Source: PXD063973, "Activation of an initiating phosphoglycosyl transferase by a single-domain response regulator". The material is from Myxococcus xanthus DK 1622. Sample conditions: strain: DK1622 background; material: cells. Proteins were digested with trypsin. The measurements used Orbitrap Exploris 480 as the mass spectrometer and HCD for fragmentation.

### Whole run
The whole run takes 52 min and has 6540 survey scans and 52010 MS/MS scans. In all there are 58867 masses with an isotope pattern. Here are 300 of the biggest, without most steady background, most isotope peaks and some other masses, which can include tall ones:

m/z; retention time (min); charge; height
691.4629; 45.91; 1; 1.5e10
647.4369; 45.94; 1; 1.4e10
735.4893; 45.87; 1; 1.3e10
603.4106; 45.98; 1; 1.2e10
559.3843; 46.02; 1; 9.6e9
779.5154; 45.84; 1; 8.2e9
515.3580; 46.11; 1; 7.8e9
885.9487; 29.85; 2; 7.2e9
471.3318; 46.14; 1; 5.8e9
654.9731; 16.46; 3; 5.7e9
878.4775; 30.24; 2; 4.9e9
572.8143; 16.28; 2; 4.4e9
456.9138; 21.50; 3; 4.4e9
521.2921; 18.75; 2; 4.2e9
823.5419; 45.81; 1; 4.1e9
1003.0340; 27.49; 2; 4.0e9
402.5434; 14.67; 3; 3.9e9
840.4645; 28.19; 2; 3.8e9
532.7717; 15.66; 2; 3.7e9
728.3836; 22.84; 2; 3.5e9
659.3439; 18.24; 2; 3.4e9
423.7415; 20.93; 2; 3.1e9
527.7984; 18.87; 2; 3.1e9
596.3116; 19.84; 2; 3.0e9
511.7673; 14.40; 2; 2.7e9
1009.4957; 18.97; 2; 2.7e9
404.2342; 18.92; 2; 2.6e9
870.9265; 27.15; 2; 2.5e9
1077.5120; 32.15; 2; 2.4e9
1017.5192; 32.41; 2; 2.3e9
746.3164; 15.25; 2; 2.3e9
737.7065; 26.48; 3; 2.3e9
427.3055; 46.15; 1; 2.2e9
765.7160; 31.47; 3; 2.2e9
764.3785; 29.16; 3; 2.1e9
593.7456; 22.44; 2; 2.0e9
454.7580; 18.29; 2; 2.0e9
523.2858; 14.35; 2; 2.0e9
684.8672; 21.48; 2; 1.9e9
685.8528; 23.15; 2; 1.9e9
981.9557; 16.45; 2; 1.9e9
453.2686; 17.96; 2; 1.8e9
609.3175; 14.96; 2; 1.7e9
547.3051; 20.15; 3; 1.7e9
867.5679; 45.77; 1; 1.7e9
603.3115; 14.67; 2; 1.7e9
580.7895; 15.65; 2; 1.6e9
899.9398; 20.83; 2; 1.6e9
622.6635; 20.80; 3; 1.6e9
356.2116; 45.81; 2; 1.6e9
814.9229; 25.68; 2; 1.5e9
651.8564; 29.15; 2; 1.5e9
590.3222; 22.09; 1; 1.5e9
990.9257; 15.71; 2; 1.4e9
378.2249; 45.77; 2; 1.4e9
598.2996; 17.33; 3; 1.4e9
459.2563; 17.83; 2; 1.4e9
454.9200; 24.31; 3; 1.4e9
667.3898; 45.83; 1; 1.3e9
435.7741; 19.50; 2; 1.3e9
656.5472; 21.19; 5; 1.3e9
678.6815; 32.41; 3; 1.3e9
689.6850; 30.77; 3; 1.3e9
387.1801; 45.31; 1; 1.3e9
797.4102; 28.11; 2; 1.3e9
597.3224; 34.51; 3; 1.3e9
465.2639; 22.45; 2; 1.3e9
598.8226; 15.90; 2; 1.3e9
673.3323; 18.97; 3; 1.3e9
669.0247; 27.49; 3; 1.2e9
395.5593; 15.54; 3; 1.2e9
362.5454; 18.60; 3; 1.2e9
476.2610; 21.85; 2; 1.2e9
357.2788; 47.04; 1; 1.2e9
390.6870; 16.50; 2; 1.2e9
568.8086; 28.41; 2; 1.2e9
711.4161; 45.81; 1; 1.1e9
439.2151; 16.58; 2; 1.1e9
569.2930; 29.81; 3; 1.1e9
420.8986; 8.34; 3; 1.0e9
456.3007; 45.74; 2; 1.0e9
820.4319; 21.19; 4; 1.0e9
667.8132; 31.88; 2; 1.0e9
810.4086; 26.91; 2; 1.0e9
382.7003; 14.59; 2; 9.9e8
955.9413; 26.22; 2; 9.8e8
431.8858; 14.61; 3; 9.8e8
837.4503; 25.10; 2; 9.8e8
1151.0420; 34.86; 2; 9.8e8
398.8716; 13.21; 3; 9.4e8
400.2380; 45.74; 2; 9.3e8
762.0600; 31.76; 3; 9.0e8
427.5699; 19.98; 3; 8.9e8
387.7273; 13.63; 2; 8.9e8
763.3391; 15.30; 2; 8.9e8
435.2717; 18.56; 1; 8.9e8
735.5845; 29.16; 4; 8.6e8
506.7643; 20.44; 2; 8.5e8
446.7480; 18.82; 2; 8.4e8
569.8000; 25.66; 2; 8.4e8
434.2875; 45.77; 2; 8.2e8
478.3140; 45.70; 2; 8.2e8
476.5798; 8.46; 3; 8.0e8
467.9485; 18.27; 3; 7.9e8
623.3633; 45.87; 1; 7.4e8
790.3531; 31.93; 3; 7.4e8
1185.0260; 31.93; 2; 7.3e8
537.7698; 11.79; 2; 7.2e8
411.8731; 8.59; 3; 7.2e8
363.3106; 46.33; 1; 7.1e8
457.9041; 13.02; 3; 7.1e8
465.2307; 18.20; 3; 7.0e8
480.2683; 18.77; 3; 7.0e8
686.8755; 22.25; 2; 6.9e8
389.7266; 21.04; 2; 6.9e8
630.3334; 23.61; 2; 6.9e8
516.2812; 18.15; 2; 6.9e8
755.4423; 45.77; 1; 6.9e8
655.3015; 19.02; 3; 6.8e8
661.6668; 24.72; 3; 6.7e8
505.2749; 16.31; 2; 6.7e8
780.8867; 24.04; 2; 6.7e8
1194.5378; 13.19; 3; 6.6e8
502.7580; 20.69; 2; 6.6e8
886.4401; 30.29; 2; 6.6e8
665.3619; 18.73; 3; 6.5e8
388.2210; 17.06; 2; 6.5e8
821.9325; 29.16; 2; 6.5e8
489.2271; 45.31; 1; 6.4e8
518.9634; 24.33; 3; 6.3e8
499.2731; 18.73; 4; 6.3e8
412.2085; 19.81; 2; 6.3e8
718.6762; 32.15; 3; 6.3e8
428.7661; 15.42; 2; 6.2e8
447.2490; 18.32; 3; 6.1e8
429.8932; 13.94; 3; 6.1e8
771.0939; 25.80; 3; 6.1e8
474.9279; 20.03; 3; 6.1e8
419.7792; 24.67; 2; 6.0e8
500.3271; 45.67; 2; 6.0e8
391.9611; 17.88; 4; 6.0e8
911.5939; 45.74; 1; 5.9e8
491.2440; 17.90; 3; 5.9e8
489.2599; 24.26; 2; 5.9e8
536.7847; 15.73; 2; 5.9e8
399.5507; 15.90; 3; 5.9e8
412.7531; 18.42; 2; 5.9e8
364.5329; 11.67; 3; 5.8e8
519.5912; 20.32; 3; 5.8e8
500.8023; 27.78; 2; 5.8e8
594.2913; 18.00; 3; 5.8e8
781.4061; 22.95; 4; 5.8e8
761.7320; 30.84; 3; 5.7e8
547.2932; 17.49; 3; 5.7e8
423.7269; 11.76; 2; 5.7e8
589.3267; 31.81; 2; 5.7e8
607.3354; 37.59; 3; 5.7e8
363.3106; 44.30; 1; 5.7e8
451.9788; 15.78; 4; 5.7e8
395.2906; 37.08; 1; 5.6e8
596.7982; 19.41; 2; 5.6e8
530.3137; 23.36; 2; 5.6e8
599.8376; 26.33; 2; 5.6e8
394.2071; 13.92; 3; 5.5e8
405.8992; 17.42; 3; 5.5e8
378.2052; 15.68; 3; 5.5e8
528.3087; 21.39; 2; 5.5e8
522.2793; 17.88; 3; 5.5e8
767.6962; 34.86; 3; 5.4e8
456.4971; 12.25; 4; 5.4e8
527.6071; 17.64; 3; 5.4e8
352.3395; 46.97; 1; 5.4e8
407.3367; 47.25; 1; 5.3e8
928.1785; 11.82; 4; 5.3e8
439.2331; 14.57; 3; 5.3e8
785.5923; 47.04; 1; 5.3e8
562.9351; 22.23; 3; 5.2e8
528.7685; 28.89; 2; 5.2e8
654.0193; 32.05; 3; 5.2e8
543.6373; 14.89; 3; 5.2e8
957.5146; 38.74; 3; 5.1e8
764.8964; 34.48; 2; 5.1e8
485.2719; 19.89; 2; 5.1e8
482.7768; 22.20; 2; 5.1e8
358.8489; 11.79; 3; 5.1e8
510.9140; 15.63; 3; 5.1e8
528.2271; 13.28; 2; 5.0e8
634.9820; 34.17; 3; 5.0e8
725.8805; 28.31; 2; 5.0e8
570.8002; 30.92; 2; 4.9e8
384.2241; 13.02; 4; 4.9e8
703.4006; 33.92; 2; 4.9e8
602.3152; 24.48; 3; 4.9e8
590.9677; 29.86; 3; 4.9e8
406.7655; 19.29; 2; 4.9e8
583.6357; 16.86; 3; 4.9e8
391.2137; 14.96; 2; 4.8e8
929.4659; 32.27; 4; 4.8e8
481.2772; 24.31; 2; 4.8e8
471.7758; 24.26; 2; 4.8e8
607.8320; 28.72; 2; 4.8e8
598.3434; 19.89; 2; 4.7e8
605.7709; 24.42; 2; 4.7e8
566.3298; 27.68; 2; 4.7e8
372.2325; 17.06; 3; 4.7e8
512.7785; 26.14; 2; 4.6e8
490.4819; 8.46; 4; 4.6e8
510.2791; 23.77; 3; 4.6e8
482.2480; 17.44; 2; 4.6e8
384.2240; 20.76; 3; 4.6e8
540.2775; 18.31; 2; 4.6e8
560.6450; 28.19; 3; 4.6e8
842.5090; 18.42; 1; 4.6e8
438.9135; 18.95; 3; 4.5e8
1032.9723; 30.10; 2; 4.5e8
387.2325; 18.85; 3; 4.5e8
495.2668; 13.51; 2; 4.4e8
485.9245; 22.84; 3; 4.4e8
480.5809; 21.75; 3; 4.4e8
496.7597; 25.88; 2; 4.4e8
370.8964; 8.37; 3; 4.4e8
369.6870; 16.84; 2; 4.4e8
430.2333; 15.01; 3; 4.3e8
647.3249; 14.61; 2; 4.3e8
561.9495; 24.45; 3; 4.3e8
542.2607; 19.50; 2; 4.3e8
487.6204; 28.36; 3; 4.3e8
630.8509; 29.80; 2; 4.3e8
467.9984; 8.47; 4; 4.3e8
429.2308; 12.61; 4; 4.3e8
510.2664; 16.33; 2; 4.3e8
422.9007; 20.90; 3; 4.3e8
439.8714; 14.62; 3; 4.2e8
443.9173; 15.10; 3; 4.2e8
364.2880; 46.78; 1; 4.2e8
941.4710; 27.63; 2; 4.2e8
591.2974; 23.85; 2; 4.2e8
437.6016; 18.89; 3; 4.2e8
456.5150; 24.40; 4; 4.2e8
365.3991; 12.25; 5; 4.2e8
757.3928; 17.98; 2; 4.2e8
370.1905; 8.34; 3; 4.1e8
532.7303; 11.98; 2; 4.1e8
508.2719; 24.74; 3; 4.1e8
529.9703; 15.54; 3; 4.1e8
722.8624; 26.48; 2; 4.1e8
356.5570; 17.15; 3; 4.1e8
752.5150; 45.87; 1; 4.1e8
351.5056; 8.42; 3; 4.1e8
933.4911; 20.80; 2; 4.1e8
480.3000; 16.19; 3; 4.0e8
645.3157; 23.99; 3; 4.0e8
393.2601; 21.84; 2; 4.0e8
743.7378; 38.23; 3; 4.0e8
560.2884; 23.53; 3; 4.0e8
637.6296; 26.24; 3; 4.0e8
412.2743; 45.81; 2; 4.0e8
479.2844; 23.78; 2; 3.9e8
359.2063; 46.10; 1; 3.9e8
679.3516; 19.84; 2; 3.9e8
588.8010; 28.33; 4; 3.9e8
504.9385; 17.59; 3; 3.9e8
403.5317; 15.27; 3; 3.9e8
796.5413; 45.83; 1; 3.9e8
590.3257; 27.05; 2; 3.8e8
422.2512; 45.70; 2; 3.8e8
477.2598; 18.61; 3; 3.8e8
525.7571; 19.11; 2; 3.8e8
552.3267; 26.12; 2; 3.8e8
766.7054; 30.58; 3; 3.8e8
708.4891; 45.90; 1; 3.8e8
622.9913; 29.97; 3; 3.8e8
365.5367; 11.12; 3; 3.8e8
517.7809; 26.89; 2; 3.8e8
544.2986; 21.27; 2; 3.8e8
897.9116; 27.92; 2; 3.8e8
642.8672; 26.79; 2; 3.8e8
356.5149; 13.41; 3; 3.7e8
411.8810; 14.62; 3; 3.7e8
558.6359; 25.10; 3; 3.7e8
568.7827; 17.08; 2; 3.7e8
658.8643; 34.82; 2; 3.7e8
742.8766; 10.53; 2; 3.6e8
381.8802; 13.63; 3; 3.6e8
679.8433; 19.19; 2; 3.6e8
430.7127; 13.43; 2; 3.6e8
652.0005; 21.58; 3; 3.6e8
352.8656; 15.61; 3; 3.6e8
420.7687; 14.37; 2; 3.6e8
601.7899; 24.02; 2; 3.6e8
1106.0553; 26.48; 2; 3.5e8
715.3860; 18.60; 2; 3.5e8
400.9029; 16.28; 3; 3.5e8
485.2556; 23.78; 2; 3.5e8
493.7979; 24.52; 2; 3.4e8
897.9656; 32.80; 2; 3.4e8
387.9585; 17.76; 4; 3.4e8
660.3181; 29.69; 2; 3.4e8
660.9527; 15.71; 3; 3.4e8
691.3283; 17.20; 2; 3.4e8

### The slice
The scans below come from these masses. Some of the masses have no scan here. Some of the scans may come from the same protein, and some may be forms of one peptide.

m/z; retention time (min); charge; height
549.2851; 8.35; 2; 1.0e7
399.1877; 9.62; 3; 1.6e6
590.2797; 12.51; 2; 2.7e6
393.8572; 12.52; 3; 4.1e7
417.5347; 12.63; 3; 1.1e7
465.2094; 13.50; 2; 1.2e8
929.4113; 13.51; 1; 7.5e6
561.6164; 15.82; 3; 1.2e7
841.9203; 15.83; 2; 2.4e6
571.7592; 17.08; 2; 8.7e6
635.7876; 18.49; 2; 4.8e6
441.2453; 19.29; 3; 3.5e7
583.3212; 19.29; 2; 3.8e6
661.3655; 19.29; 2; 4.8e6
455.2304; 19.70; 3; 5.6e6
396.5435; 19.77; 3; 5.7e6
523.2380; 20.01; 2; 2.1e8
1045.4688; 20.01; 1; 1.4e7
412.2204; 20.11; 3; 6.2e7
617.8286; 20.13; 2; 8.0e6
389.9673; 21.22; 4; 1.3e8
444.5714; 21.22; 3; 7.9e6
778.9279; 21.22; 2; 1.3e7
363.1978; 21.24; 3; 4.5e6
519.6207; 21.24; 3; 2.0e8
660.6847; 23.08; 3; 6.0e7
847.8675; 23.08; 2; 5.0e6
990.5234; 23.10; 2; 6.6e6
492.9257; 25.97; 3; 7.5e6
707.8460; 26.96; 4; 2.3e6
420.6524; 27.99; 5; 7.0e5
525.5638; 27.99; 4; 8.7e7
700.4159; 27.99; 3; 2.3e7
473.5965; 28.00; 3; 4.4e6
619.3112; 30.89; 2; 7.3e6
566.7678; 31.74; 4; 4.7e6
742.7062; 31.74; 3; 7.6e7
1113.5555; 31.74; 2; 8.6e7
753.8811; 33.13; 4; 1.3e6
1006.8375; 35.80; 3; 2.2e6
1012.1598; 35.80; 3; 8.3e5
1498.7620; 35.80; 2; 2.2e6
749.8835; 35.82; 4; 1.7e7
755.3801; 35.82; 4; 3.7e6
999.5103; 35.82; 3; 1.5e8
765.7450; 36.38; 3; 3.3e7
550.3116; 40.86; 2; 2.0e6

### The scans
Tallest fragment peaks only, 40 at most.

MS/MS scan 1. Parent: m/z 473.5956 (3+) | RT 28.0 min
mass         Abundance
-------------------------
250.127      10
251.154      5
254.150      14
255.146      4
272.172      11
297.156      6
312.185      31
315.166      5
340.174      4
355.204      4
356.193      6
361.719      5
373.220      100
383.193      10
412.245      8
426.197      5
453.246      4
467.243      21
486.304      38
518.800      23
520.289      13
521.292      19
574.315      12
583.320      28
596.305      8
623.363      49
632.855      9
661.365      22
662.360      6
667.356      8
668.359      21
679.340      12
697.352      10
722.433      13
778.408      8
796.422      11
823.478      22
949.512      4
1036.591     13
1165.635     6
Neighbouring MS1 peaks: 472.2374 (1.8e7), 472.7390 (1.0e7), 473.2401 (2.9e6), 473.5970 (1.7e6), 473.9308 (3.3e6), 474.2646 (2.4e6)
Assignment: PGVEGGVTVHIPTR
Probability correct: 99%
Not ruled out: nothing close
Annotation: 373.220 = y3; 623.363 = y5; 486.304 = y4; 312.185 = y5(2+); 583.320 = y11(2+); 518.800 = y10(2+); 661.365 = y13(2+); 823.478 = y7; 467.243 = b10(2+); 254.150 = b3; 722.433 = y6; 1036.591 = y10; 679.340 = b8-18; 574.315 = y11-18(2+); 796.422 = b9; 383.193 = b4; 697.352 = b8; 632.855 = y12(2+); 596.305 = b7; 778.408 = b9-18; 412.245 = y7(2+); 1165.635 = y11; 356.193 = y3-17; 361.719 = y6(2+); 315.166 = int(GGVT)

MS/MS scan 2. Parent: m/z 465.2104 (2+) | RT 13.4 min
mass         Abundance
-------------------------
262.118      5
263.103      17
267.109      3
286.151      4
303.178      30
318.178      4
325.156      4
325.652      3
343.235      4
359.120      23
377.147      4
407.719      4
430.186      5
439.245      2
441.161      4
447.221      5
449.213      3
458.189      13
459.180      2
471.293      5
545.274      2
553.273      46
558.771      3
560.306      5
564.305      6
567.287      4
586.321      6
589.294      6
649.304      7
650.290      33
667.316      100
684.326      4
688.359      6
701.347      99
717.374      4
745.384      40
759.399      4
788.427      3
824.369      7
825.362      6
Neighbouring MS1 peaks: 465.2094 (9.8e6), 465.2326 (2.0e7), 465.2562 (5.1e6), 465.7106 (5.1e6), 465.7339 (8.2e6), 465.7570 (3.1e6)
Assignment: DFNSYGAR
Probability correct: 90%
Not ruled out: nothing close
Annotation: 667.316 = y6; 553.273 = y5; 650.290 = y6-17; 303.178 = y3; 263.103 = b2; 649.304 = y6-18; 262.118 = int(FN); 286.151 = y3-17; 325.156 = y6-18(2+); 377.147 = b3; 325.652 = y6-17(2+); 449.213 = y4-17
Likely interfering peptide: DLNDQVPK, charge 2, m/z 464.74; its peaks: 343.235 = y3; 458.189 = b4; 471.293 = y4; 586.321 = y5

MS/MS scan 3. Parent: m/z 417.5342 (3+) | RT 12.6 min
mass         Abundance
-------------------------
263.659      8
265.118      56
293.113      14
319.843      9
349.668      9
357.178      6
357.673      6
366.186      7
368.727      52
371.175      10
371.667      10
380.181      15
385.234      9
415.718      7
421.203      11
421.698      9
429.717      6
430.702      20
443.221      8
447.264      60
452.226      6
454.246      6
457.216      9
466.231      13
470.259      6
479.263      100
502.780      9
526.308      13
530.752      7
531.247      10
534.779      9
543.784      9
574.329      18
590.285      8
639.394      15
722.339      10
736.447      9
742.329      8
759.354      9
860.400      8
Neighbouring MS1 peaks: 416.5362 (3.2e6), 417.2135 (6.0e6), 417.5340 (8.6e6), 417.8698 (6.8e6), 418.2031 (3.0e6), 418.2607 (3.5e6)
Assignment: ATQDIHGAHVMA
Probability correct: 50%
Not ruled out: nothing close
Annotation: 466.231 = b9(2+); 722.339 = y7; 531.247 = y10-17(2+); 457.216 = y4; 590.285 = y11(2+); 530.752 = y10-18(2+)

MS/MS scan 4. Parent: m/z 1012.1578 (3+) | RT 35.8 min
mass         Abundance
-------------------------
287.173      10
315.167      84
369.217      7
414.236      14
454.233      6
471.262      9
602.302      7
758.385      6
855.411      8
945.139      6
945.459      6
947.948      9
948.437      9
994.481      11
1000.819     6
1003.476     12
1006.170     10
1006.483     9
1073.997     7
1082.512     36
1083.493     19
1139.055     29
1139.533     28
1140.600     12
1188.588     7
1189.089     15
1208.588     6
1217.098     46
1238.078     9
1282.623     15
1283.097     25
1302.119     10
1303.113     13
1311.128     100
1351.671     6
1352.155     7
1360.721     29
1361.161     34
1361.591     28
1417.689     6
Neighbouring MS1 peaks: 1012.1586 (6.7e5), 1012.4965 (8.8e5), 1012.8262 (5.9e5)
Assignment: SNLVGMGVLPLQFEAGQDAQSLGLTGHEK + a calcium ion in place of two protons (+37.947 Da) (site open)
Probability correct: 40%
Not ruled out: nothing close
Annotation: 1311.128 = y25(2+); 315.167 = b3; 1217.098 = y23(2+); 1082.512 = y20(2+); 1139.055 = y21(2+); 1282.623 = y24(2+); 1189.089 = y22(2+) iso1; 414.236 = b4; 1140.600 = y11; 1302.119 = y25-18(2+); 1006.170 = precursor-18(3+); 287.173 = a3; 1006.483 = precursor-17(3+); 471.262 = b5; 1352.155 = y26-17(2+); 602.302 = b6; 1073.997 = y20-17(2+); 1188.588 = y22(2+); 945.139 = y27(3+); 454.233 = b5-17; 1351.671 = y26-18(2+); 758.385 = b8; 1208.588 = y23-17(2+)

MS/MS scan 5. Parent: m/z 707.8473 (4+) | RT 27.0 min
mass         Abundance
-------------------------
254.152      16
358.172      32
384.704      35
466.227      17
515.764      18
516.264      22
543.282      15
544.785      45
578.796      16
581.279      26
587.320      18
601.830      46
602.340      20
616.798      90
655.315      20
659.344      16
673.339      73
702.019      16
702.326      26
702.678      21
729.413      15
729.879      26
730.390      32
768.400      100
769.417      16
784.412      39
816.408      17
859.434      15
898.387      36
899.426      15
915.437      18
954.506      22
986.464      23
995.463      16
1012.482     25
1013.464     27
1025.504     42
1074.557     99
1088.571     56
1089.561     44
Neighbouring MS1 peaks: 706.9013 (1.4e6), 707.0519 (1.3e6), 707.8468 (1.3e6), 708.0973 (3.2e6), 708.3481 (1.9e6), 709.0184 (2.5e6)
Assignment: ATQDIHGAHVMALLGDSVTTDHISPAGN
Probability correct: 90%
Not ruled out: nothing close
Annotation: 616.798 = b12(2+); 673.339 = b13(2+); 358.172 = y4; 1013.464 = b10-17; 581.279 = b11(2+); 729.879 = b14(2+); 1012.482 = y10; 516.264 = b10(2+) iso1; 702.678 = y21(3+); 515.764 = b10(2+); 466.227 = b9(2+); 995.463 = y10-17; 899.426 = b27(3+); 859.434 = b17(2+)

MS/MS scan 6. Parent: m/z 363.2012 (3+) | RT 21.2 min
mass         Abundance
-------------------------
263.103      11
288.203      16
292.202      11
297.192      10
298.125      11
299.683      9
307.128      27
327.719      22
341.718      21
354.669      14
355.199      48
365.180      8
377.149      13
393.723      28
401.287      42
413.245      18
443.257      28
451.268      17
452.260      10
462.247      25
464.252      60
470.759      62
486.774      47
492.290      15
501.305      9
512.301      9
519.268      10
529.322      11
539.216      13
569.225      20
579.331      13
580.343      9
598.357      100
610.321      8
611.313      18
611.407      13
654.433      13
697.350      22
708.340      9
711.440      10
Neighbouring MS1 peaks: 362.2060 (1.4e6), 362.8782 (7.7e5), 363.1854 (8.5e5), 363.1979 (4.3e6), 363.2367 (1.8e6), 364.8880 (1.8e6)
Assignment: FDNLPKEPK
Probability correct: 90%
Not ruled out: nothing close
Annotation: 598.357 = y5; 470.759 = y8(2+); 355.199 = y3-18; 462.247 = y8-17(2+); 413.245 = y7(2+); 377.149 = b3; 263.103 = b2; 711.440 = y6; 299.683 = y5(2+); 501.305 = y4; 580.343 = y5-18

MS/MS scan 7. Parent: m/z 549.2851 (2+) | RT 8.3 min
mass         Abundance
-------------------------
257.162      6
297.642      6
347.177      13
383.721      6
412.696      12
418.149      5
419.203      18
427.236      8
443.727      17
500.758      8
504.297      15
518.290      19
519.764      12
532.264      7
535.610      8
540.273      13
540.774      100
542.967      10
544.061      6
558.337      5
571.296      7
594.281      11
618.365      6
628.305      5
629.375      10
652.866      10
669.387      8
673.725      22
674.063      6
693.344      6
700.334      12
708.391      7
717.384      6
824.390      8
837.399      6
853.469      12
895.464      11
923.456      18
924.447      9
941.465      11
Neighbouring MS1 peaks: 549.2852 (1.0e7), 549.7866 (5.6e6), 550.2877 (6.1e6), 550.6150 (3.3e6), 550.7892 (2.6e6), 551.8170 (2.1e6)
Assignment: RGNHEVMVR
Probability correct: 99%
Not ruled out: nothing close
Annotation: 540.774 = precursor-17(2+); 923.456 = b8; 504.297 = y4; 347.177 = b6(2+); 412.696 = b7(2+); 594.281 = b5; 895.464 = a8; 941.465 = y8; 924.447 = y8-17; 824.390 = b7; 693.344 = b6; 297.642 = b5(2+); 257.162 = y2-17

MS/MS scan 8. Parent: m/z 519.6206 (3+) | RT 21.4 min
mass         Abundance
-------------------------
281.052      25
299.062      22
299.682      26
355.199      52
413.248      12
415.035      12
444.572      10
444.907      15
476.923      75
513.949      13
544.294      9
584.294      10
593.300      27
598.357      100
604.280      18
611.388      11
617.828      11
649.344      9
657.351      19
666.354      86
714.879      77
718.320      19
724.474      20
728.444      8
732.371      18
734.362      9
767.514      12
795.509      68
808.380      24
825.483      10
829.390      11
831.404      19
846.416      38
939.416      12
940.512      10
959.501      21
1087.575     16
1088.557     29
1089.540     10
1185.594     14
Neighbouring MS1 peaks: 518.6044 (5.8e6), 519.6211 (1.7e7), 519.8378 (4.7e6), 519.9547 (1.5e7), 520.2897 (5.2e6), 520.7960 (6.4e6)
Relative to scan 6, this peptide measures about 469.26 Da heavier. The two peak together, so the shorter may have broken off the longer in the ion source. Recurring here: that scan's y5, y5(2+) and y7(2+). Moved by the same mass: that scan's b2 to 732.371 (b6 here), b3 to 846.416 (b7 here).
Assignment: KPPFFDNLPKEPK
Probability correct: 99%
Not ruled out: nothing close
Annotation: 598.357 = y5; 666.354 = y11(2+); 714.879 = y12(2+); 476.923 = y12(3+); 355.199 = y3-18; 846.416 = b7; 299.682 = y5(2+); 959.501 = b8; 718.320 = int(PPFFDN); 657.351 = b11(2+); 732.371 = b6; 604.280 = int(PPFFD); 1087.575 = y9; 444.907 = y11(3+) iso1; 513.949 = precursor-17(3+); 413.248 = y7(2+); 829.390 = b7-17; 617.828 = y10(2+); 940.512 = y8; 444.572 = y11(3+); 825.483 = y7; 544.294 = y9(2+)

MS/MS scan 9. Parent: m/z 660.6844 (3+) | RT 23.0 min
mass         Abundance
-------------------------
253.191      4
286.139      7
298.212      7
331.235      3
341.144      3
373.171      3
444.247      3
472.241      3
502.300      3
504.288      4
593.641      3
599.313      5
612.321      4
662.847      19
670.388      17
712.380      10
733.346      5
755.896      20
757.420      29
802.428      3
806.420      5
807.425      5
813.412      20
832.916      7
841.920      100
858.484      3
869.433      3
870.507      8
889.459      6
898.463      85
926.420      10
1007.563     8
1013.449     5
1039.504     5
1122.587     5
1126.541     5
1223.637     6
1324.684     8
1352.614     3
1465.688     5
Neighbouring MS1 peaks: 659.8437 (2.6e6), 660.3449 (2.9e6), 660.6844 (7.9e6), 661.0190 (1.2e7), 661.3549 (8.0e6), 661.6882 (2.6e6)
Assignment: ALLGDSVTTDHISPAGNIAK
Probability correct: 99%
Not ruled out: nothing close
Annotation: 841.920 = y17(2+); 898.463 = y18(2+); 755.896 = y15(2+); 813.412 = y16(2+); 662.847 = y13(2+); 670.388 = y7; 712.380 = y14(2+); 870.507 = y9; 1007.563 = y10; 1324.684 = y13; 286.139 = int(LGD); 832.916 = y17-18(2+); 298.212 = b3; 889.459 = y18-18(2+); 1223.637 = b12; 1122.587 = y11; 599.313 = y18(3+); 612.321 = b12(2+); 504.288 = y10(2+); 331.235 = y3; 502.300 = y5; 373.171 = int(LGDS)

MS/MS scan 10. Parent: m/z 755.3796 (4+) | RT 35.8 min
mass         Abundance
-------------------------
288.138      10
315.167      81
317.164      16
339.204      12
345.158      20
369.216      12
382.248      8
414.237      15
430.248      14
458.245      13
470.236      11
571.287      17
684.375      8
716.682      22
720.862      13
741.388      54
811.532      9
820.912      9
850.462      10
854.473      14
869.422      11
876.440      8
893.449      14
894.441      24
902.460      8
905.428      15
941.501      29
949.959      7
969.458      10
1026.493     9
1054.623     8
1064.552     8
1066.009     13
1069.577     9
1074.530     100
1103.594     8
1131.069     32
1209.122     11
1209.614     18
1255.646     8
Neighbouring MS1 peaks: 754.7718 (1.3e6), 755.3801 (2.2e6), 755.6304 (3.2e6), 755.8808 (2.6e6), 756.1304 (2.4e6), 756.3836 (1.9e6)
Assignment: SNLVGMGVLPLQFEAGQDAQSLGLTGHEK + a sodium ion in place of a proton (+21.982 Da) (site open)
Probability correct: 90%
Not ruled out: nothing close
Annotation: 1074.530 = y20(2+); 315.167 = b3; 741.388 = y7; 1131.069 = y21(2+); 941.501 = y9; 716.682 = y20(3+); 345.158 = int(VGMG); 1209.614 = y23(2+) iso1; 571.287 = y5; 905.428 = y17(2+); 414.237 = b4; 854.473 = y8; 1066.009 = y20-17(2+); 720.862 = y14(2+); 339.204 = int(PLQ); 470.236 = y4; 1209.122 = y23(2+); 288.138 = int(VGM); 969.458 = y18(2+); 1069.577 = y10; 684.375 = y6; 1255.646 = y12

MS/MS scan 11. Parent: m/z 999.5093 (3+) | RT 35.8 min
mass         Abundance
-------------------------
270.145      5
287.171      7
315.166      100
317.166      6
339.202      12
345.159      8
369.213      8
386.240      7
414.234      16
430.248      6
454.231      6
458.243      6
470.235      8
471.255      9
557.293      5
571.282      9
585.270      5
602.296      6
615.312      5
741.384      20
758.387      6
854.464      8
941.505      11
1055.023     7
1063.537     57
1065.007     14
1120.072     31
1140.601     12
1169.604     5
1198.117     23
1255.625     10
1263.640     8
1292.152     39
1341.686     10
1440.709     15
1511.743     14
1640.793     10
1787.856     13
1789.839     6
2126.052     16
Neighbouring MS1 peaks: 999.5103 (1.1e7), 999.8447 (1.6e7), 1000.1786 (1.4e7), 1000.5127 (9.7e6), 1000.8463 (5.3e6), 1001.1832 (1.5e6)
Compared with scan 10, the neutral mass is about 21.98 Da lighter. Shared peaks include that scan's b3, b4, y4, y5, y7, y8, y9 and y12. Shifted by that mass, divided by the ion's charge: that scan's y20(2+) to 1063.537, y21(2+) to 1120.072, y23(2+) to 1198.117.
Assignment: SNLVGMGVLPLQFEAGQDAQSLGLTGHEK
Probability correct: 99%
Not ruled out: nothing close
Annotation: 315.166 = b3; 1063.537 = y20(2+); 1292.152 = y25(2+); 1120.072 = y21(2+); 1198.117 = y23(2+); 741.384 = y7; 2126.052 = y20; 414.234 = b4; 1440.709 = y14; 1511.743 = y15; 1787.856 = y17; 339.202 = int(PLQ); 1140.601 = y11; 941.505 = y9; 1341.686 = y26(2+); 1640.793 = y16; 1255.625 = y12; 571.282 = y5; 471.255 = b5; 345.159 = int(VGMG); 1263.640 = y24(2+); 470.235 = y4; 854.464 = y8; 287.171 = a3; 1055.023 = y20-17(2+); 386.240 = a4; 602.296 = b6; 454.231 = b5-17; 758.387 = b8; 1169.604 = y22(2+); 585.270 = b6-17; 615.312 = int(PLQFE)

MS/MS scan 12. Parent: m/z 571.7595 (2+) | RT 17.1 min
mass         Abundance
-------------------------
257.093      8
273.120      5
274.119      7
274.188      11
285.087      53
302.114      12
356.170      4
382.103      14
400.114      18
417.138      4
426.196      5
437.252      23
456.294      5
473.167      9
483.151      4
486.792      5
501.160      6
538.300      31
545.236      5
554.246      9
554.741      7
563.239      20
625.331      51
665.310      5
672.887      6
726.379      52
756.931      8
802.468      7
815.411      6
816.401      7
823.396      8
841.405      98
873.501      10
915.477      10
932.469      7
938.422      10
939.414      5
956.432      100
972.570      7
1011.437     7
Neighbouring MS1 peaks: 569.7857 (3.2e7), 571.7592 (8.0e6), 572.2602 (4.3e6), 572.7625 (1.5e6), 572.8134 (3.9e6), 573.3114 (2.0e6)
Assignment: WDDTSTYVR
Probability correct: 99%
Not ruled out: nothing close
Annotation: 956.432 = y8; 841.405 = y7; 726.379 = y6; 625.331 = y5; 538.300 = y4; 437.252 = y3; 302.114 = b2; 274.188 = y2; 938.422 = y8-18; 823.396 = y7-18; 274.119 = a2; 939.414 = y8-17; 417.138 = b3

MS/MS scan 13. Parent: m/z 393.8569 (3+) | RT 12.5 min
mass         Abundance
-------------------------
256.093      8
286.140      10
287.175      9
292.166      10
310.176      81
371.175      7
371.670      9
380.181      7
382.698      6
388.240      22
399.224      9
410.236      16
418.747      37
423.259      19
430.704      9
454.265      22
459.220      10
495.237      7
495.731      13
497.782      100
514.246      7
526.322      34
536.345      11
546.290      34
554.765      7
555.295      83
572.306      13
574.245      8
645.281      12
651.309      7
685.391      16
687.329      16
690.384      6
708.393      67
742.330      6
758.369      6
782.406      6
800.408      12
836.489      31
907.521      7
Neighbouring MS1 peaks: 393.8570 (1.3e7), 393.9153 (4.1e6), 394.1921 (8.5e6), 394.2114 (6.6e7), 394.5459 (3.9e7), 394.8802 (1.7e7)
Assignment: ATQDIHGAHVM
Probability correct: 80%
Not ruled out: nothing close
Annotation: 495.731 = y9-17(2+); 651.309 = y6; 495.237 = y9-18(2+); 554.765 = y10(2+); 514.246 = y5; 382.698 = y7(2+)

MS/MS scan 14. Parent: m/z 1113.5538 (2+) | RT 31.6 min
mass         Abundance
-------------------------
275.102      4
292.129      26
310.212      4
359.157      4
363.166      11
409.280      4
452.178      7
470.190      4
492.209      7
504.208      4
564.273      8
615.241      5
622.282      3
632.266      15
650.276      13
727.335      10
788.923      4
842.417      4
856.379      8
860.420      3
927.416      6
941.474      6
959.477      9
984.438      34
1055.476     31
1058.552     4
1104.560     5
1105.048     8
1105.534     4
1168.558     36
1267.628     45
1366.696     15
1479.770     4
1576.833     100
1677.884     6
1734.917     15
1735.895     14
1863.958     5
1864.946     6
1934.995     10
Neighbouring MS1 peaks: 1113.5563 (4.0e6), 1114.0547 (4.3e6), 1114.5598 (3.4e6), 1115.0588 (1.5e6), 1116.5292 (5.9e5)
Assignment: YQAEGTPLVVLAGAEYGTGSSR
Probability correct: 99%
Not ruled out: nothing close
Annotation: 1576.833 = y16; 1267.628 = y13; 1168.558 = y12; 984.438 = y10; 1055.476 = y11; 292.129 = b2; 1366.696 = y14; 632.266 = b6-18; 650.276 = b6; 363.166 = b3; 1934.995 = y20; 727.335 = y7; 959.477 = b9; 856.379 = y8; 564.273 = y6; 1105.048 = precursor-17(2+); 492.209 = b4; 927.416 = y9; 1864.946 = y19 iso1; 941.474 = b9-18; 1677.884 = y17; 1104.560 = precursor-18(2+); 1863.958 = y19; 1058.552 = b10; 275.102 = b2-17; 310.212 = int(PLV); 359.157 = int(AEGT); 409.280 = int(PLVV); 788.923 = y16(2+); 1479.770 = y15; 622.282 = a6; 860.420 = b8

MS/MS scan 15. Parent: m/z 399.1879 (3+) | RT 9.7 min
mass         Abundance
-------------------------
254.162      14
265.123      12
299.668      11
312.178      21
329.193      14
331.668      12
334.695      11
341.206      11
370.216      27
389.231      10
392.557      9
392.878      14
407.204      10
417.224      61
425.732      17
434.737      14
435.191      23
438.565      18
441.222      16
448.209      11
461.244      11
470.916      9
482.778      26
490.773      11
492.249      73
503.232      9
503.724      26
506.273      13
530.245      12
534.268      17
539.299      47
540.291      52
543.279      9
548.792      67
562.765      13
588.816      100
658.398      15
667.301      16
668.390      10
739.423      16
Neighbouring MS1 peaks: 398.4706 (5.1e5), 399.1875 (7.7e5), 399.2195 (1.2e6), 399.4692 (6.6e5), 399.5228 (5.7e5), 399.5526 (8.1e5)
Assignment: ATQDIHGAHVM(+15.99)
Probability correct: 75%
Not ruled out: nothing close
Annotation: 503.724 = y9-17(2+); 667.301 = y6; 562.765 = y10(2+); 530.245 = y5; 265.123 = y2; 448.209 = y8(2+); 503.232 = y9-18(2+)

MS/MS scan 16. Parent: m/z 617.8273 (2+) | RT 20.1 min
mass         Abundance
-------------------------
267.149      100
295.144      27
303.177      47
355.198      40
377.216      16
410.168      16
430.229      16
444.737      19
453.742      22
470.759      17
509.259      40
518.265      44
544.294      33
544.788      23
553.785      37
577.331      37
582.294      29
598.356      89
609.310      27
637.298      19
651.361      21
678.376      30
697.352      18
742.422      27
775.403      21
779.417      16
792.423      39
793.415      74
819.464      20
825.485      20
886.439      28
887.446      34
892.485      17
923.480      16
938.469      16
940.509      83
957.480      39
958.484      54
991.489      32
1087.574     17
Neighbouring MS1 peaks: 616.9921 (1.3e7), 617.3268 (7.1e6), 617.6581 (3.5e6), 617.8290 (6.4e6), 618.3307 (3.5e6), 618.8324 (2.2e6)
Relative to scan 6, the neutral mass is about 147.06 Da heavier. The peaks in common include scan 6's y5 and y8(2+). Moved by the same mass: that scan's b2 to 410.168 (b3 here).
Assignment: FFDNLPKEPK
Probability correct: 99%
Not ruled out: nothing close
Annotation: 267.149 = a2; 598.356 = y5; 940.509 = y8; 355.198 = y3-18; 544.294 = y9(2+); 991.489 = b8; 609.310 = precursor-17(2+); 295.144 = b2; 825.485 = y7; 637.298 = b5; 470.759 = y8(2+); 1087.574 = y9; 923.480 = y8-17; 410.168 = b3

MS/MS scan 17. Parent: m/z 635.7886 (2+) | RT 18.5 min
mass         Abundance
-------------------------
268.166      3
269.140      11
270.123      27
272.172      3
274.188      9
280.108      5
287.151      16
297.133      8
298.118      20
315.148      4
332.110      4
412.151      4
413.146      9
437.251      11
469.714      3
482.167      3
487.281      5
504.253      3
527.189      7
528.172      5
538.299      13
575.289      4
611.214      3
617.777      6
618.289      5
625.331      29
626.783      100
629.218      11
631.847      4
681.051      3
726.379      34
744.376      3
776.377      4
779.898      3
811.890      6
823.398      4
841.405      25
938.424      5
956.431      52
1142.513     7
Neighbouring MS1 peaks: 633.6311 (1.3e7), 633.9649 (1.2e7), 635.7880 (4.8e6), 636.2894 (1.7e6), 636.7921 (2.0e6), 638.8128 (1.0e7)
Against scan 12, this peptide measures about 128.06 Da heavier. Recurring here: that scan's y2, y3, y4, y5, y6, y7 and y8.
Assignment: QWDDTSTYVR
Probability correct: 99%
Not ruled out: nothing close
Annotation: 626.783 = precursor-18(2+); 956.431 = y8; 726.379 = y6; 625.331 = y5; 841.405 = y7; 298.118 = b2-17; 287.151 = a2; 538.299 = y4; 437.251 = y3; 629.218 = b5-17; 413.146 = b3-17; 274.188 = y2; 297.133 = b2-18; 527.189 = b4-18; 1142.513 = y9; 528.172 = b4-17; 938.424 = y8-18; 823.398 = y7-18; 315.148 = b2; 332.110 = int(DDT); 469.714 = y8-18(2+)

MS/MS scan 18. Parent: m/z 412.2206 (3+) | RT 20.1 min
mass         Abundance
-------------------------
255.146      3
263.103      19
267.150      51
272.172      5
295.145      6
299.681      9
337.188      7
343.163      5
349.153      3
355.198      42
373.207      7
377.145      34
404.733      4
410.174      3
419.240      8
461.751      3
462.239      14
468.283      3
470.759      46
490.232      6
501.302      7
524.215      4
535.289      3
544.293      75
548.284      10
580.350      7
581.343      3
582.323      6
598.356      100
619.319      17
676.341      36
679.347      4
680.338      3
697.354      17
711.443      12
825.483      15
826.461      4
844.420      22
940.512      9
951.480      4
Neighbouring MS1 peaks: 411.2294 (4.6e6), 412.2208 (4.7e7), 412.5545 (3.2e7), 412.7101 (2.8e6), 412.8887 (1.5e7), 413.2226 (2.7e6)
The same neutral mass as scan 16, in a different charge state and at about the same time. The peaks in common include that scan's b2, b3, y5, y7, y8, y8(2+) and y9(2+).
Assignment: FFDNLPKEPK
Probability correct: 99%
Not ruled out: nothing close
Annotation: 598.356 = y5; 544.293 = y9(2+); 267.150 = a2; 470.759 = y8(2+); 355.198 = y3-18; 377.145 = int(FDN); 263.103 = int(FD); 825.483 = y7; 711.443 = y6; 299.681 = y5(2+); 940.512 = y8; 373.207 = y3; 580.350 = y5-18; 501.302 = y4; 295.145 = b2; 490.232 = int(FDNL); 343.163 = int(DNL); 404.733 = y7-17(2+); 524.215 = b4; 410.174 = b3; 468.283 = int(LPKE); 535.289 = y9-18(2+); 461.751 = y8-18(2+)

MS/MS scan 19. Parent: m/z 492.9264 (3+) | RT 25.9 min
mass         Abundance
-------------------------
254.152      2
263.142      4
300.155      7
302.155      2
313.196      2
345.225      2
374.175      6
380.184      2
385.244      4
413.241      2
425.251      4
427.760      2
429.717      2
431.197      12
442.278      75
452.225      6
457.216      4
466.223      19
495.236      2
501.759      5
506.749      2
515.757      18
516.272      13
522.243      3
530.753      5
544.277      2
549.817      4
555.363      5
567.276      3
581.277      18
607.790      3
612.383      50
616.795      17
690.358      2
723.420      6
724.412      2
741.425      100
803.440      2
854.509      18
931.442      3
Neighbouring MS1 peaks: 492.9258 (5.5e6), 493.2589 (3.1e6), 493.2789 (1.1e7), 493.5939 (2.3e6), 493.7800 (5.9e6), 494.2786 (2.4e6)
Assignment: ATQDIHGAHVMALL
Probability correct: 45%
Not ruled out: nothing close
Annotation: 466.223 = b9(2+); 581.277 = b11(2+); 515.757 = b10(2+); 616.795 = b12(2+); 457.216 = b9-18(2+); 607.790 = b12-18(2+); 931.442 = b9; 506.749 = b10-18(2+)

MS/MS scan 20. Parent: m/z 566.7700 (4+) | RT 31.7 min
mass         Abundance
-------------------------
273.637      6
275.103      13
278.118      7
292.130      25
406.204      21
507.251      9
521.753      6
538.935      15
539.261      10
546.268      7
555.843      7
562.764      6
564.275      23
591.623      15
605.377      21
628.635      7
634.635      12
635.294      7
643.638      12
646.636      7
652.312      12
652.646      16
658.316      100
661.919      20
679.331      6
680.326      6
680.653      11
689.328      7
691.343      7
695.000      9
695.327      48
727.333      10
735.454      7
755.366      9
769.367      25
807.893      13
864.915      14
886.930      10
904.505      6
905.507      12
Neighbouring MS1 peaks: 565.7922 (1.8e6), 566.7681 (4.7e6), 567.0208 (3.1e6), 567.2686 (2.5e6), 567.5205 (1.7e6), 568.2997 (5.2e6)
Assignment: YQAEGTPLVVLAGAEYGTGSSR plus a potassium ion in place of a proton (+37.956 Da), site not determined
Probability correct: 40%
Not ruled out: nothing close
Annotation: 292.130 = b2; 564.275 = y6; 406.204 = y4; 807.893 = y16(2+); 275.103 = b2-17; 886.930 = y18(2+); 727.333 = y7; 507.251 = y5; 546.268 = y6-18; 273.637 = y6-18(2+)

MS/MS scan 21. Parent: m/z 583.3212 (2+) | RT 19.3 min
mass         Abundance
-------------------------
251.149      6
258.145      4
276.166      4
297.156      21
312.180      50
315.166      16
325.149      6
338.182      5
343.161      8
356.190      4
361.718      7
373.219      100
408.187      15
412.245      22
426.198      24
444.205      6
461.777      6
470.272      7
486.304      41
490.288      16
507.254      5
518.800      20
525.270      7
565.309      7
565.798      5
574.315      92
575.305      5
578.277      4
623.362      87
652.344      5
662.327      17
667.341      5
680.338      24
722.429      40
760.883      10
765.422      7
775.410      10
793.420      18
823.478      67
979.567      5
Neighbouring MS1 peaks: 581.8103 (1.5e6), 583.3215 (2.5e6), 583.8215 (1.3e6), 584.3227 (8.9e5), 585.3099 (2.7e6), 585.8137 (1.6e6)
Compared with scan 1, this peptide measures about 253.14 Da lighter. Shared peaks include that scan's y3, y4, y5, y6, y6(2+), y7, y7(2+) and y10(2+). Moved by the same mass: scan 1's b7 to 343.161 (b4 here), b8 to 444.205 (b5 here).
Assignment: EGGVTVHIPTR
Probability correct: 99%
Not ruled out: nothing close
Annotation: 373.219 = y3; 574.315 = precursor-18(2+); 623.362 = y5; 823.478 = y7; 486.304 = y4; 722.429 = y6; 426.198 = b5-18; 680.338 = b7; 412.245 = y7(2+); 518.800 = y10(2+); 793.420 = b8; 662.327 = b7-18; 315.166 = a4; 490.288 = y9(2+); 775.410 = b8-18; 343.161 = b4; 525.270 = b6-18; 361.718 = y6(2+); 765.422 = a8; 444.205 = b5; 325.149 = b4-18; 461.777 = y8(2+); 251.149 = int(HI); 979.567 = y9; 338.182 = int(TVH); 652.344 = a7; 356.190 = y3-17; 276.166 = y2; 258.145 = int(GVT)

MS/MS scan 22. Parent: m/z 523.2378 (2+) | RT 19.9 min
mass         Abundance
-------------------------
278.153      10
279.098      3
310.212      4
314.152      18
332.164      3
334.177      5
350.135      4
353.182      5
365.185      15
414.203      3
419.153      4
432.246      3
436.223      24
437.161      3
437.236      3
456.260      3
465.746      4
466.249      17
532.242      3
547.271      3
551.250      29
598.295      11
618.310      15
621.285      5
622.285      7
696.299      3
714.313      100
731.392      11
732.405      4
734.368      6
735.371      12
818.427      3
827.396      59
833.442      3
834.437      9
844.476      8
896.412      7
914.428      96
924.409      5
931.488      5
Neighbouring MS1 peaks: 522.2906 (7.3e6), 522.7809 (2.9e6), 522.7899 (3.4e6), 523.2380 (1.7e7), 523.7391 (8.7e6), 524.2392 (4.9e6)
Assignment: MSIYDASMK
Probability correct: 99%
Not ruled out: nothing close
Annotation: 714.313 = y6; 914.428 = y8; 827.396 = y7; 551.250 = y5; 436.223 = y4; 314.152 = b3-18; 365.185 = y3; 278.153 = y2; 896.412 = y8-18; 350.135 = int(YDA); 414.203 = y7(2+); 332.164 = b3; 696.299 = y6-18; 279.098 = int(YD)

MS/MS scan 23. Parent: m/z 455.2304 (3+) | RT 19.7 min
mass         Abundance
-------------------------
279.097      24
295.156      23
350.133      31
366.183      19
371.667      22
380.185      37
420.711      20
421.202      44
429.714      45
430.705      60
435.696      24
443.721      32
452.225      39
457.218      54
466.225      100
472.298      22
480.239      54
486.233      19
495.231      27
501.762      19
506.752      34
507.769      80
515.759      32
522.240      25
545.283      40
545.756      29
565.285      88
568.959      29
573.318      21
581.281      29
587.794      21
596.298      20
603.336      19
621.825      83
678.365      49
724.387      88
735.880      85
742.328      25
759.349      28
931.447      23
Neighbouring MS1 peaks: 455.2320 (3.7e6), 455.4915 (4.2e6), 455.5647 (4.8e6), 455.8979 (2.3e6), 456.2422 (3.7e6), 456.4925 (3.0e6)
Against scan 5, this peptide measures about 1464.69 Da lighter. The peaks in common include scan 5's b9(2+), b10(2+) and b11(2+).
Assignment: ATQDIHGAHVMAL
Probability correct: 50%
Not ruled out: nothing close
Annotation: 466.225 = b9(2+); 457.218 = b9-18(2+); 506.752 = b10-18(2+); 515.759 = b10(2+); 581.281 = b11(2+); 931.447 = b9; 587.794 = y11-17(2+); 596.298 = y11(2+)

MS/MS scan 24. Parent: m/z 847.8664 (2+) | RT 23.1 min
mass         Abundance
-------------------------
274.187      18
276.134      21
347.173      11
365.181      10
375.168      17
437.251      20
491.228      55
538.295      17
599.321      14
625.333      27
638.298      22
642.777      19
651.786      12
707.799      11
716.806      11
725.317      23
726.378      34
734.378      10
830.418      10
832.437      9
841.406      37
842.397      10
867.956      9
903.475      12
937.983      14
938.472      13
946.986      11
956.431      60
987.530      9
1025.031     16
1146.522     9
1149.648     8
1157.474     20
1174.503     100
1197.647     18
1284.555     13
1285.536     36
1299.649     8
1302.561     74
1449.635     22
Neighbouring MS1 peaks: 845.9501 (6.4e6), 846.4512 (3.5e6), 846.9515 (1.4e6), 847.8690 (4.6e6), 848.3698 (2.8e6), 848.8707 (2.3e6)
Relative to scan 17, this peptide measures about 424.16 Da heavier. The peaks in common include that scan's y2, y3, y4, y5, y6, y7 and y8.
Assignment: GSTFQW(+31.99)DDTSTYVR
Probability correct: 90%
Not ruled out: nothing close
Annotation: 1174.503 = y9; 1302.561 = y10; 956.431 = y8; 841.406 = y7; 1285.536 = y10-17; 726.378 = y6; 625.333 = y5; 725.317 = y11(2+); 1449.635 = y11; 276.134 = int(FQ); 1157.474 = y9-17; 437.251 = y3; 642.777 = y10-18(2+); 274.187 = y2; 375.168 = b4-18; 538.295 = y4; 1284.555 = y10-18; 651.786 = y10(2+); 716.806 = y11-17(2+)

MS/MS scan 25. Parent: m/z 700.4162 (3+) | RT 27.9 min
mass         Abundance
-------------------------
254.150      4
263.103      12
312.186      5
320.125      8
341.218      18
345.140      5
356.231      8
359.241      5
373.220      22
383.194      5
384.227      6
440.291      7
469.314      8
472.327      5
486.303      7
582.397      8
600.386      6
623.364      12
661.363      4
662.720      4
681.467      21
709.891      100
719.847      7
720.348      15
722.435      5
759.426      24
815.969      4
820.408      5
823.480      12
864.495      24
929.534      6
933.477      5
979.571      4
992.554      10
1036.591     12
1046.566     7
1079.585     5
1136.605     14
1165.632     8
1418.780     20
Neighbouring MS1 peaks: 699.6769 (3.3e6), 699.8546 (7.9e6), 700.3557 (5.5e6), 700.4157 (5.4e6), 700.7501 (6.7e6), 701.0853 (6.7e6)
Against scan 1, the neutral mass is about 680.46 Da heavier. The two peak together, so the shorter may have broken off the longer in the ion source. Shared peaks include that scan's y4, y5, y5(2+), y6, y7, y10, y11 and y13(2+).
Assignment: LKNLLVPGVEGGVTVHIPTR
Probability correct: 99%
Not ruled out: nothing close
Annotation: 709.891 = y14(2+); 759.426 = y15(2+); 373.220 = y3; 681.467 = b6; 1418.780 = y14; 341.218 = int(NLL); 823.480 = y7; 623.364 = y5; 1036.591 = y10; 1165.632 = y11; 469.314 = b4; 582.397 = b5; 356.231 = b3; 486.303 = y4; 440.291 = int(NLLV); 929.534 = y18(2+); 383.194 = int(PGVE); 312.186 = y5(2+); 722.435 = y6; 662.720 = y19(3+); 815.969 = y16(2+); 254.150 = int(VPG); 979.571 = y9; 661.363 = y13(2+)

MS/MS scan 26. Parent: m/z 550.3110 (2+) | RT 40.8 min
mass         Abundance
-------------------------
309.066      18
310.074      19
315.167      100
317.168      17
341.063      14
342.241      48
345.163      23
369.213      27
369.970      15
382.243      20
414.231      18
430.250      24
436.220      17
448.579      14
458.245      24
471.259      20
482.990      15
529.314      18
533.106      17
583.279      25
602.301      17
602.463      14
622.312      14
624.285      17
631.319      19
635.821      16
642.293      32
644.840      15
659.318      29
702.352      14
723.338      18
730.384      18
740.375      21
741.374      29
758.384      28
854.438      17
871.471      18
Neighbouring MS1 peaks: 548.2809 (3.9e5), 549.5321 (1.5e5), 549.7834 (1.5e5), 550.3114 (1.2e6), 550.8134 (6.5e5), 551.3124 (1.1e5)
Against scan 11, the neutral mass is about 1896.90 Da lighter. The peaks in common include that scan's b3, b4, b5, b6 and b8.
Assignment: SNLVGMGVLPL
Probability correct: 99%
Not ruled out: nothing close
Annotation: 315.167 = b3; 342.241 = y3; 642.293 = b7-17; 659.318 = b7; 741.374 = b8-17; 758.384 = b8; 740.375 = b8-18; 471.259 = b5; 871.471 = b9; 414.231 = b4; 854.438 = b9-17; 602.301 = b6

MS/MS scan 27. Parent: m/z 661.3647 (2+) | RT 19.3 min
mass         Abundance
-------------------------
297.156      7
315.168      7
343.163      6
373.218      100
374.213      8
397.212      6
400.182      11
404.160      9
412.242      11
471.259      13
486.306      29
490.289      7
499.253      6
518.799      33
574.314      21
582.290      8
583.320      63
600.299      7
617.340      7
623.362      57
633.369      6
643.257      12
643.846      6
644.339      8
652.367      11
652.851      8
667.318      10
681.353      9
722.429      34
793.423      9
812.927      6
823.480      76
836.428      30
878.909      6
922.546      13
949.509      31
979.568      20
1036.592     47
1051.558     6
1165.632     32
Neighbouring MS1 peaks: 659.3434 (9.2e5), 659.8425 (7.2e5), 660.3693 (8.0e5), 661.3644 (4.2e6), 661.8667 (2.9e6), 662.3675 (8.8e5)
Against scan 1, this peptide measures about 97.05 Da lighter. Recurring here: that scan's y5, y6, y7, y7(2+), y10, y10(2+), y11 and y11(2+). Moved by the same mass: scan 1's b7 to 499.253 (b6 here), b8 to 600.299 (b7 here).
Assignment: GVEGGVTVHIPTR
Probability correct: 99%
Not ruled out: nothing close
Annotation: 373.218 = y3; 823.480 = y7; 583.320 = y11(2+); 623.362 = y5; 1036.592 = y10; 722.429 = y6; 518.799 = y10(2+); 1165.632 = y11; 949.509 = b10; 836.428 = b9; 486.306 = y4; 574.314 = b12(2+); 979.568 = y9; 471.259 = a6; 922.546 = y8; 400.182 = b5; 652.367 = precursor-18(2+); 412.242 = y7(2+); 681.353 = b8-18; 652.851 = precursor-17(2+); 582.290 = b7-18; 315.168 = a4; 600.299 = b7; 490.289 = y9(2+); 343.163 = b4; 499.253 = b6

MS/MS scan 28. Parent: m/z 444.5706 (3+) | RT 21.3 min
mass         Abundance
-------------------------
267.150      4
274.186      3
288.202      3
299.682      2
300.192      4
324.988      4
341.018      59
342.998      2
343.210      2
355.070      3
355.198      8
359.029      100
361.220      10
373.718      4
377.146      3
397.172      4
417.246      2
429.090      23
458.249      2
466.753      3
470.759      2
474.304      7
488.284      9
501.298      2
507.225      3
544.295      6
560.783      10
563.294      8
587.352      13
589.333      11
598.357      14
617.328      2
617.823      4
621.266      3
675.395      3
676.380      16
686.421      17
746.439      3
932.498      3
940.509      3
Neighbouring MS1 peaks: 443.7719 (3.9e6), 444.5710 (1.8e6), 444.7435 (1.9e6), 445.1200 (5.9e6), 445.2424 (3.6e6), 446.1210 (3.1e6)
Against scan 16, this peptide measures about 97.05 Da heavier. The peaks in common include that scan's y5, y8, y8(2+) and y9(2+). Shifted by that mass: that scan's b3 to 507.225 (b4 here).
Assignment: PFFDNLPKEPK
Probability correct: 90%
Not ruled out: nothing close
Annotation: 598.357 = y5; 355.198 = y3-18; 544.295 = y9(2+); 617.823 = y10(2+); 621.266 = b5; 940.509 = y8; 507.225 = b4; 470.759 = y8(2+); 299.682 = y5(2+); 501.298 = y4

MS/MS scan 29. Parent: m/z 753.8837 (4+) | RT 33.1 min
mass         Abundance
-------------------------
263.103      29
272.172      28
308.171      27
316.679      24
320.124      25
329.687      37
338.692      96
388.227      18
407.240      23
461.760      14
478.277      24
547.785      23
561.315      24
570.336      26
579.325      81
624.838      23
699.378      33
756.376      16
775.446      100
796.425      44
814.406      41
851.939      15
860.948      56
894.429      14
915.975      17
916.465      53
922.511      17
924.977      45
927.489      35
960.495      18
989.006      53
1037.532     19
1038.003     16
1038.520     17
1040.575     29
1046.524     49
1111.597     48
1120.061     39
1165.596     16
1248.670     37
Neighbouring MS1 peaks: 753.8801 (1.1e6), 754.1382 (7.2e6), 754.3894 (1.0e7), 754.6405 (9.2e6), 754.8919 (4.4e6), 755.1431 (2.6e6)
Assignment: SNLVGM(+15.99)GVLPLQFEAGQDAQSLGLTGHEK
Probability correct: 55%
Not ruled out: nothing close
Annotation: 1120.061 = y21(2+); 756.376 = y15(2+); 894.429 = y17(2+)

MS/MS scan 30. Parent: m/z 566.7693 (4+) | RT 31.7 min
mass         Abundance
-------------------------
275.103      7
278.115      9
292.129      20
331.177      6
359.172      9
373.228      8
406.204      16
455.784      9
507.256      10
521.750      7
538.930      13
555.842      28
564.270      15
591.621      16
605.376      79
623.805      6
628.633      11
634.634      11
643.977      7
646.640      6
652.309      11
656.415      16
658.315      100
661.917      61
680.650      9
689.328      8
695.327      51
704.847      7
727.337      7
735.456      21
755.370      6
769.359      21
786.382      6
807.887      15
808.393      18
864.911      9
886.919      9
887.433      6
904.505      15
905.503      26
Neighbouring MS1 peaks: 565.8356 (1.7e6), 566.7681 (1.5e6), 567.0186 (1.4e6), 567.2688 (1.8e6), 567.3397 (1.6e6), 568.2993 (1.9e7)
Assignment: YQAEGTPLVVLAGAEYGTGSSR + a potassium ion in place of a proton (+37.956 Da) (site open)
Probability correct: 40%
Not ruled out: nothing close
Annotation: 292.129 = b2; 808.393 = y16(2+) iso1; 406.204 = y4; 807.887 = y16(2+); 564.270 = y6; 507.256 = y5; 886.919 = y18(2+); 275.103 = b2-17; 727.337 = y7; 331.177 = y3-18

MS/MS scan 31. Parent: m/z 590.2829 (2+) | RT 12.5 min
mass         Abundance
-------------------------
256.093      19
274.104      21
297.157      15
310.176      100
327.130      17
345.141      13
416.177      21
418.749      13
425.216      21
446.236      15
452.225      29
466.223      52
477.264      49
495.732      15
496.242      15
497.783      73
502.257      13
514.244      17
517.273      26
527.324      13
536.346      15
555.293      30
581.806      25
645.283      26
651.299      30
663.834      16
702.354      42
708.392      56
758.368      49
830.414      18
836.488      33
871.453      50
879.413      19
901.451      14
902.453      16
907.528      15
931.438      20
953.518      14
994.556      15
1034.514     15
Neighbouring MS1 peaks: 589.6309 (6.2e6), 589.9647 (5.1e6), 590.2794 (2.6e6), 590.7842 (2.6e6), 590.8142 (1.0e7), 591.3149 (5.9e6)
Assignment: ATQDIHGAHVM
Probability correct: 99%
Not ruled out: nothing close
Annotation: 466.223 = b9(2+); 651.299 = y6; 416.177 = b4; 931.438 = b9; 879.413 = y8; 514.244 = y5; 495.732 = y9-17(2+)

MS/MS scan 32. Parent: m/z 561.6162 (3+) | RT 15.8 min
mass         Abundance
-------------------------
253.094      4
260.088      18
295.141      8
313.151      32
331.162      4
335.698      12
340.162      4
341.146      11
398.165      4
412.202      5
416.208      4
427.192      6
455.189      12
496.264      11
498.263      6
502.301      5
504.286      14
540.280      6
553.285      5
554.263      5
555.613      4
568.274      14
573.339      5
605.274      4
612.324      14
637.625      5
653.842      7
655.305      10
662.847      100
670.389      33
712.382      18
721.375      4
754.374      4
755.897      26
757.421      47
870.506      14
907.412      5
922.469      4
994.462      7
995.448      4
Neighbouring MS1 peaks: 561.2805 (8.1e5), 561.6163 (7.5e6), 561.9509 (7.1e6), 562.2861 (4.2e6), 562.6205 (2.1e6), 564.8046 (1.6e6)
Against scan 9, this peptide measures about 297.20 Da lighter. Recurring here: scan 9's y5, y7, y9, y10(2+), y13(2+), y14(2+) and y15(2+).
Assignment: GDSVTTDHISPAGNIAK
Probability correct: 99%
Not ruled out: nothing close
Annotation: 662.847 = y13(2+); 757.421 = y8; 670.389 = y7; 313.151 = int(SPAG); 755.897 = y15(2+); 712.382 = y14(2+); 260.088 = b3; 612.324 = y12(2+); 504.286 = y10(2+); 870.506 = y9; 335.698 = y7(2+); 455.189 = int(TTDH); 341.146 = b4-18; 653.842 = y13-18(2+); 502.301 = y5; 573.339 = y6; 553.285 = y11-17(2+); 995.448 = b10-18; 253.094 = int(DH); 398.165 = b8-18(2+); 340.162 = int(PAGN); 555.613 = precursor-18(3+)

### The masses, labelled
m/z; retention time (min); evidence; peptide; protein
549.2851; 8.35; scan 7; RGNHEVMVR; acnA
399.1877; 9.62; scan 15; ATQDIHGAHVM(+15.99) (uncertain); acnA, if the peptide is right
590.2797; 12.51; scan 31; ATQDIHGAHVM; acnA
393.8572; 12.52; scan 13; ATQDIHGAHVM (uncertain); acnA, if the peptide is right
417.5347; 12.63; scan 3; ATQDIHGAHVMA (only a guess); acnA, if the peptide is right
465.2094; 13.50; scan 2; DFNSYGAR; acnA
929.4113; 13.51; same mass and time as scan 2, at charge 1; DFNSYGAR; acnA
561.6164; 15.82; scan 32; GDSVTTDHISPAGNIAK; acnA
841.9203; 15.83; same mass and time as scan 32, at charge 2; GDSVTTDHISPAGNIAK; acnA
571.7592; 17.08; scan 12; WDDTSTYVR; acnA
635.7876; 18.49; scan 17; QWDDTSTYVR; acnA
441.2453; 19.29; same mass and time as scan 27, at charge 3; GVEGGVTVHIPTR; acnA
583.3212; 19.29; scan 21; EGGVTVHIPTR; acnA
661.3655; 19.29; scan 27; GVEGGVTVHIPTR; acnA
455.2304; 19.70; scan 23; ATQDIHGAHVMAL (uncertain); acnA, if the peptide is right
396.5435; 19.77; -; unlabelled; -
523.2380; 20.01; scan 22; MSIYDASMK; acnA
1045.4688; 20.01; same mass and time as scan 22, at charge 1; MSIYDASMK; acnA
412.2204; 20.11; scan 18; FFDNLPKEPK; acnA
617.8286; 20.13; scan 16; FFDNLPKEPK; acnA
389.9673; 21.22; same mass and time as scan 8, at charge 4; KPPFFDNLPKEPK; acnA
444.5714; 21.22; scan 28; PFFDNLPKEPK; acnA
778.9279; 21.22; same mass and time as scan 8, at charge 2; KPPFFDNLPKEPK; acnA
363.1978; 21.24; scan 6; FDNLPKEPK; acnA
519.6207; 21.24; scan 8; KPPFFDNLPKEPK; acnA
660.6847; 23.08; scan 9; ALLGDSVTTDHISPAGNIAK; acnA
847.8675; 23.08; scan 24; GSTFQW(+31.99)DDTSTYVR; acnA
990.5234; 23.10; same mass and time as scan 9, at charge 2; ALLGDSVTTDHISPAGNIAK; acnA
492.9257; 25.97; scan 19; ATQDIHGAHVMALL (only a guess); acnA, if the peptide is right
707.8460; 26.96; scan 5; ATQDIHGAHVMALLGDSVTTDHISPAGN; acnA
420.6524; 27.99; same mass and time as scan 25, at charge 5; LKNLLVPGVEGGVTVHIPTR; acnA
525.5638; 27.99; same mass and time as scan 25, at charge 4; LKNLLVPGVEGGVTVHIPTR; acnA
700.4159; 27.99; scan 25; LKNLLVPGVEGGVTVHIPTR; acnA
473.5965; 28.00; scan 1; PGVEGGVTVHIPTR; acnA
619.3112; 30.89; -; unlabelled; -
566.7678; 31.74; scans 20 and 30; YQAEGTPLVVLAGAEYGTGSSR with a potassium ion in place of a proton (+37.956 Da); the site is not settled (only a guess); acnA, if the peptide is right
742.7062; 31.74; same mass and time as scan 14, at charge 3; YQAEGTPLVVLAGAEYGTGSSR; acnA
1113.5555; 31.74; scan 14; YQAEGTPLVVLAGAEYGTGSSR; acnA
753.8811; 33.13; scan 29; SNLVGM(+15.99)GVLPLQFEAGQDAQSLGLTGHEK (uncertain); acnA, if the peptide is right
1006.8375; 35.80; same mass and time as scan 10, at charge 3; SNLVGMGVLPLQFEAGQDAQSLGLTGHEK + a sodium ion in place of a proton (+21.982 Da) (site open); acnA
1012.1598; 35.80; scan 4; SNLVGMGVLPLQFEAGQDAQSLGLTGHEK and a calcium ion in place of two protons (+37.947 Da), position not fixed by the fragments (only a guess); acnA, if the peptide is right
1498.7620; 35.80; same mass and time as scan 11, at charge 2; SNLVGMGVLPLQFEAGQDAQSLGLTGHEK; acnA
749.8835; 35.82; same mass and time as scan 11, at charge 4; SNLVGMGVLPLQFEAGQDAQSLGLTGHEK; acnA
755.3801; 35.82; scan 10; SNLVGMGVLPLQFEAGQDAQSLGLTGHEK with a sodium ion in place of a proton (+21.982 Da) (unlocalised); acnA
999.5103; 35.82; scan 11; SNLVGMGVLPLQFEAGQDAQSLGLTGHEK; acnA
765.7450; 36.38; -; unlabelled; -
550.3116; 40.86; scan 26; SNLVGMGVLPL; acnA

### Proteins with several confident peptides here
- Scans 1, 2, 5, 6, 7, 8, 9, 10, 11, 12, 14, 16, 17, 18, 21, 22, 24, 25, 26, 27, 28, 31 and 32: 21 peptides of Aconitate hydratase (acnA, Q1DCK3). These scans cover residues 645-702, 719-735, 743-762, 765-795 and 821-849 of its 909 residues. Scans 3, 4, 13, 15, 19, 20, 23, 29 and 30 may belong here too.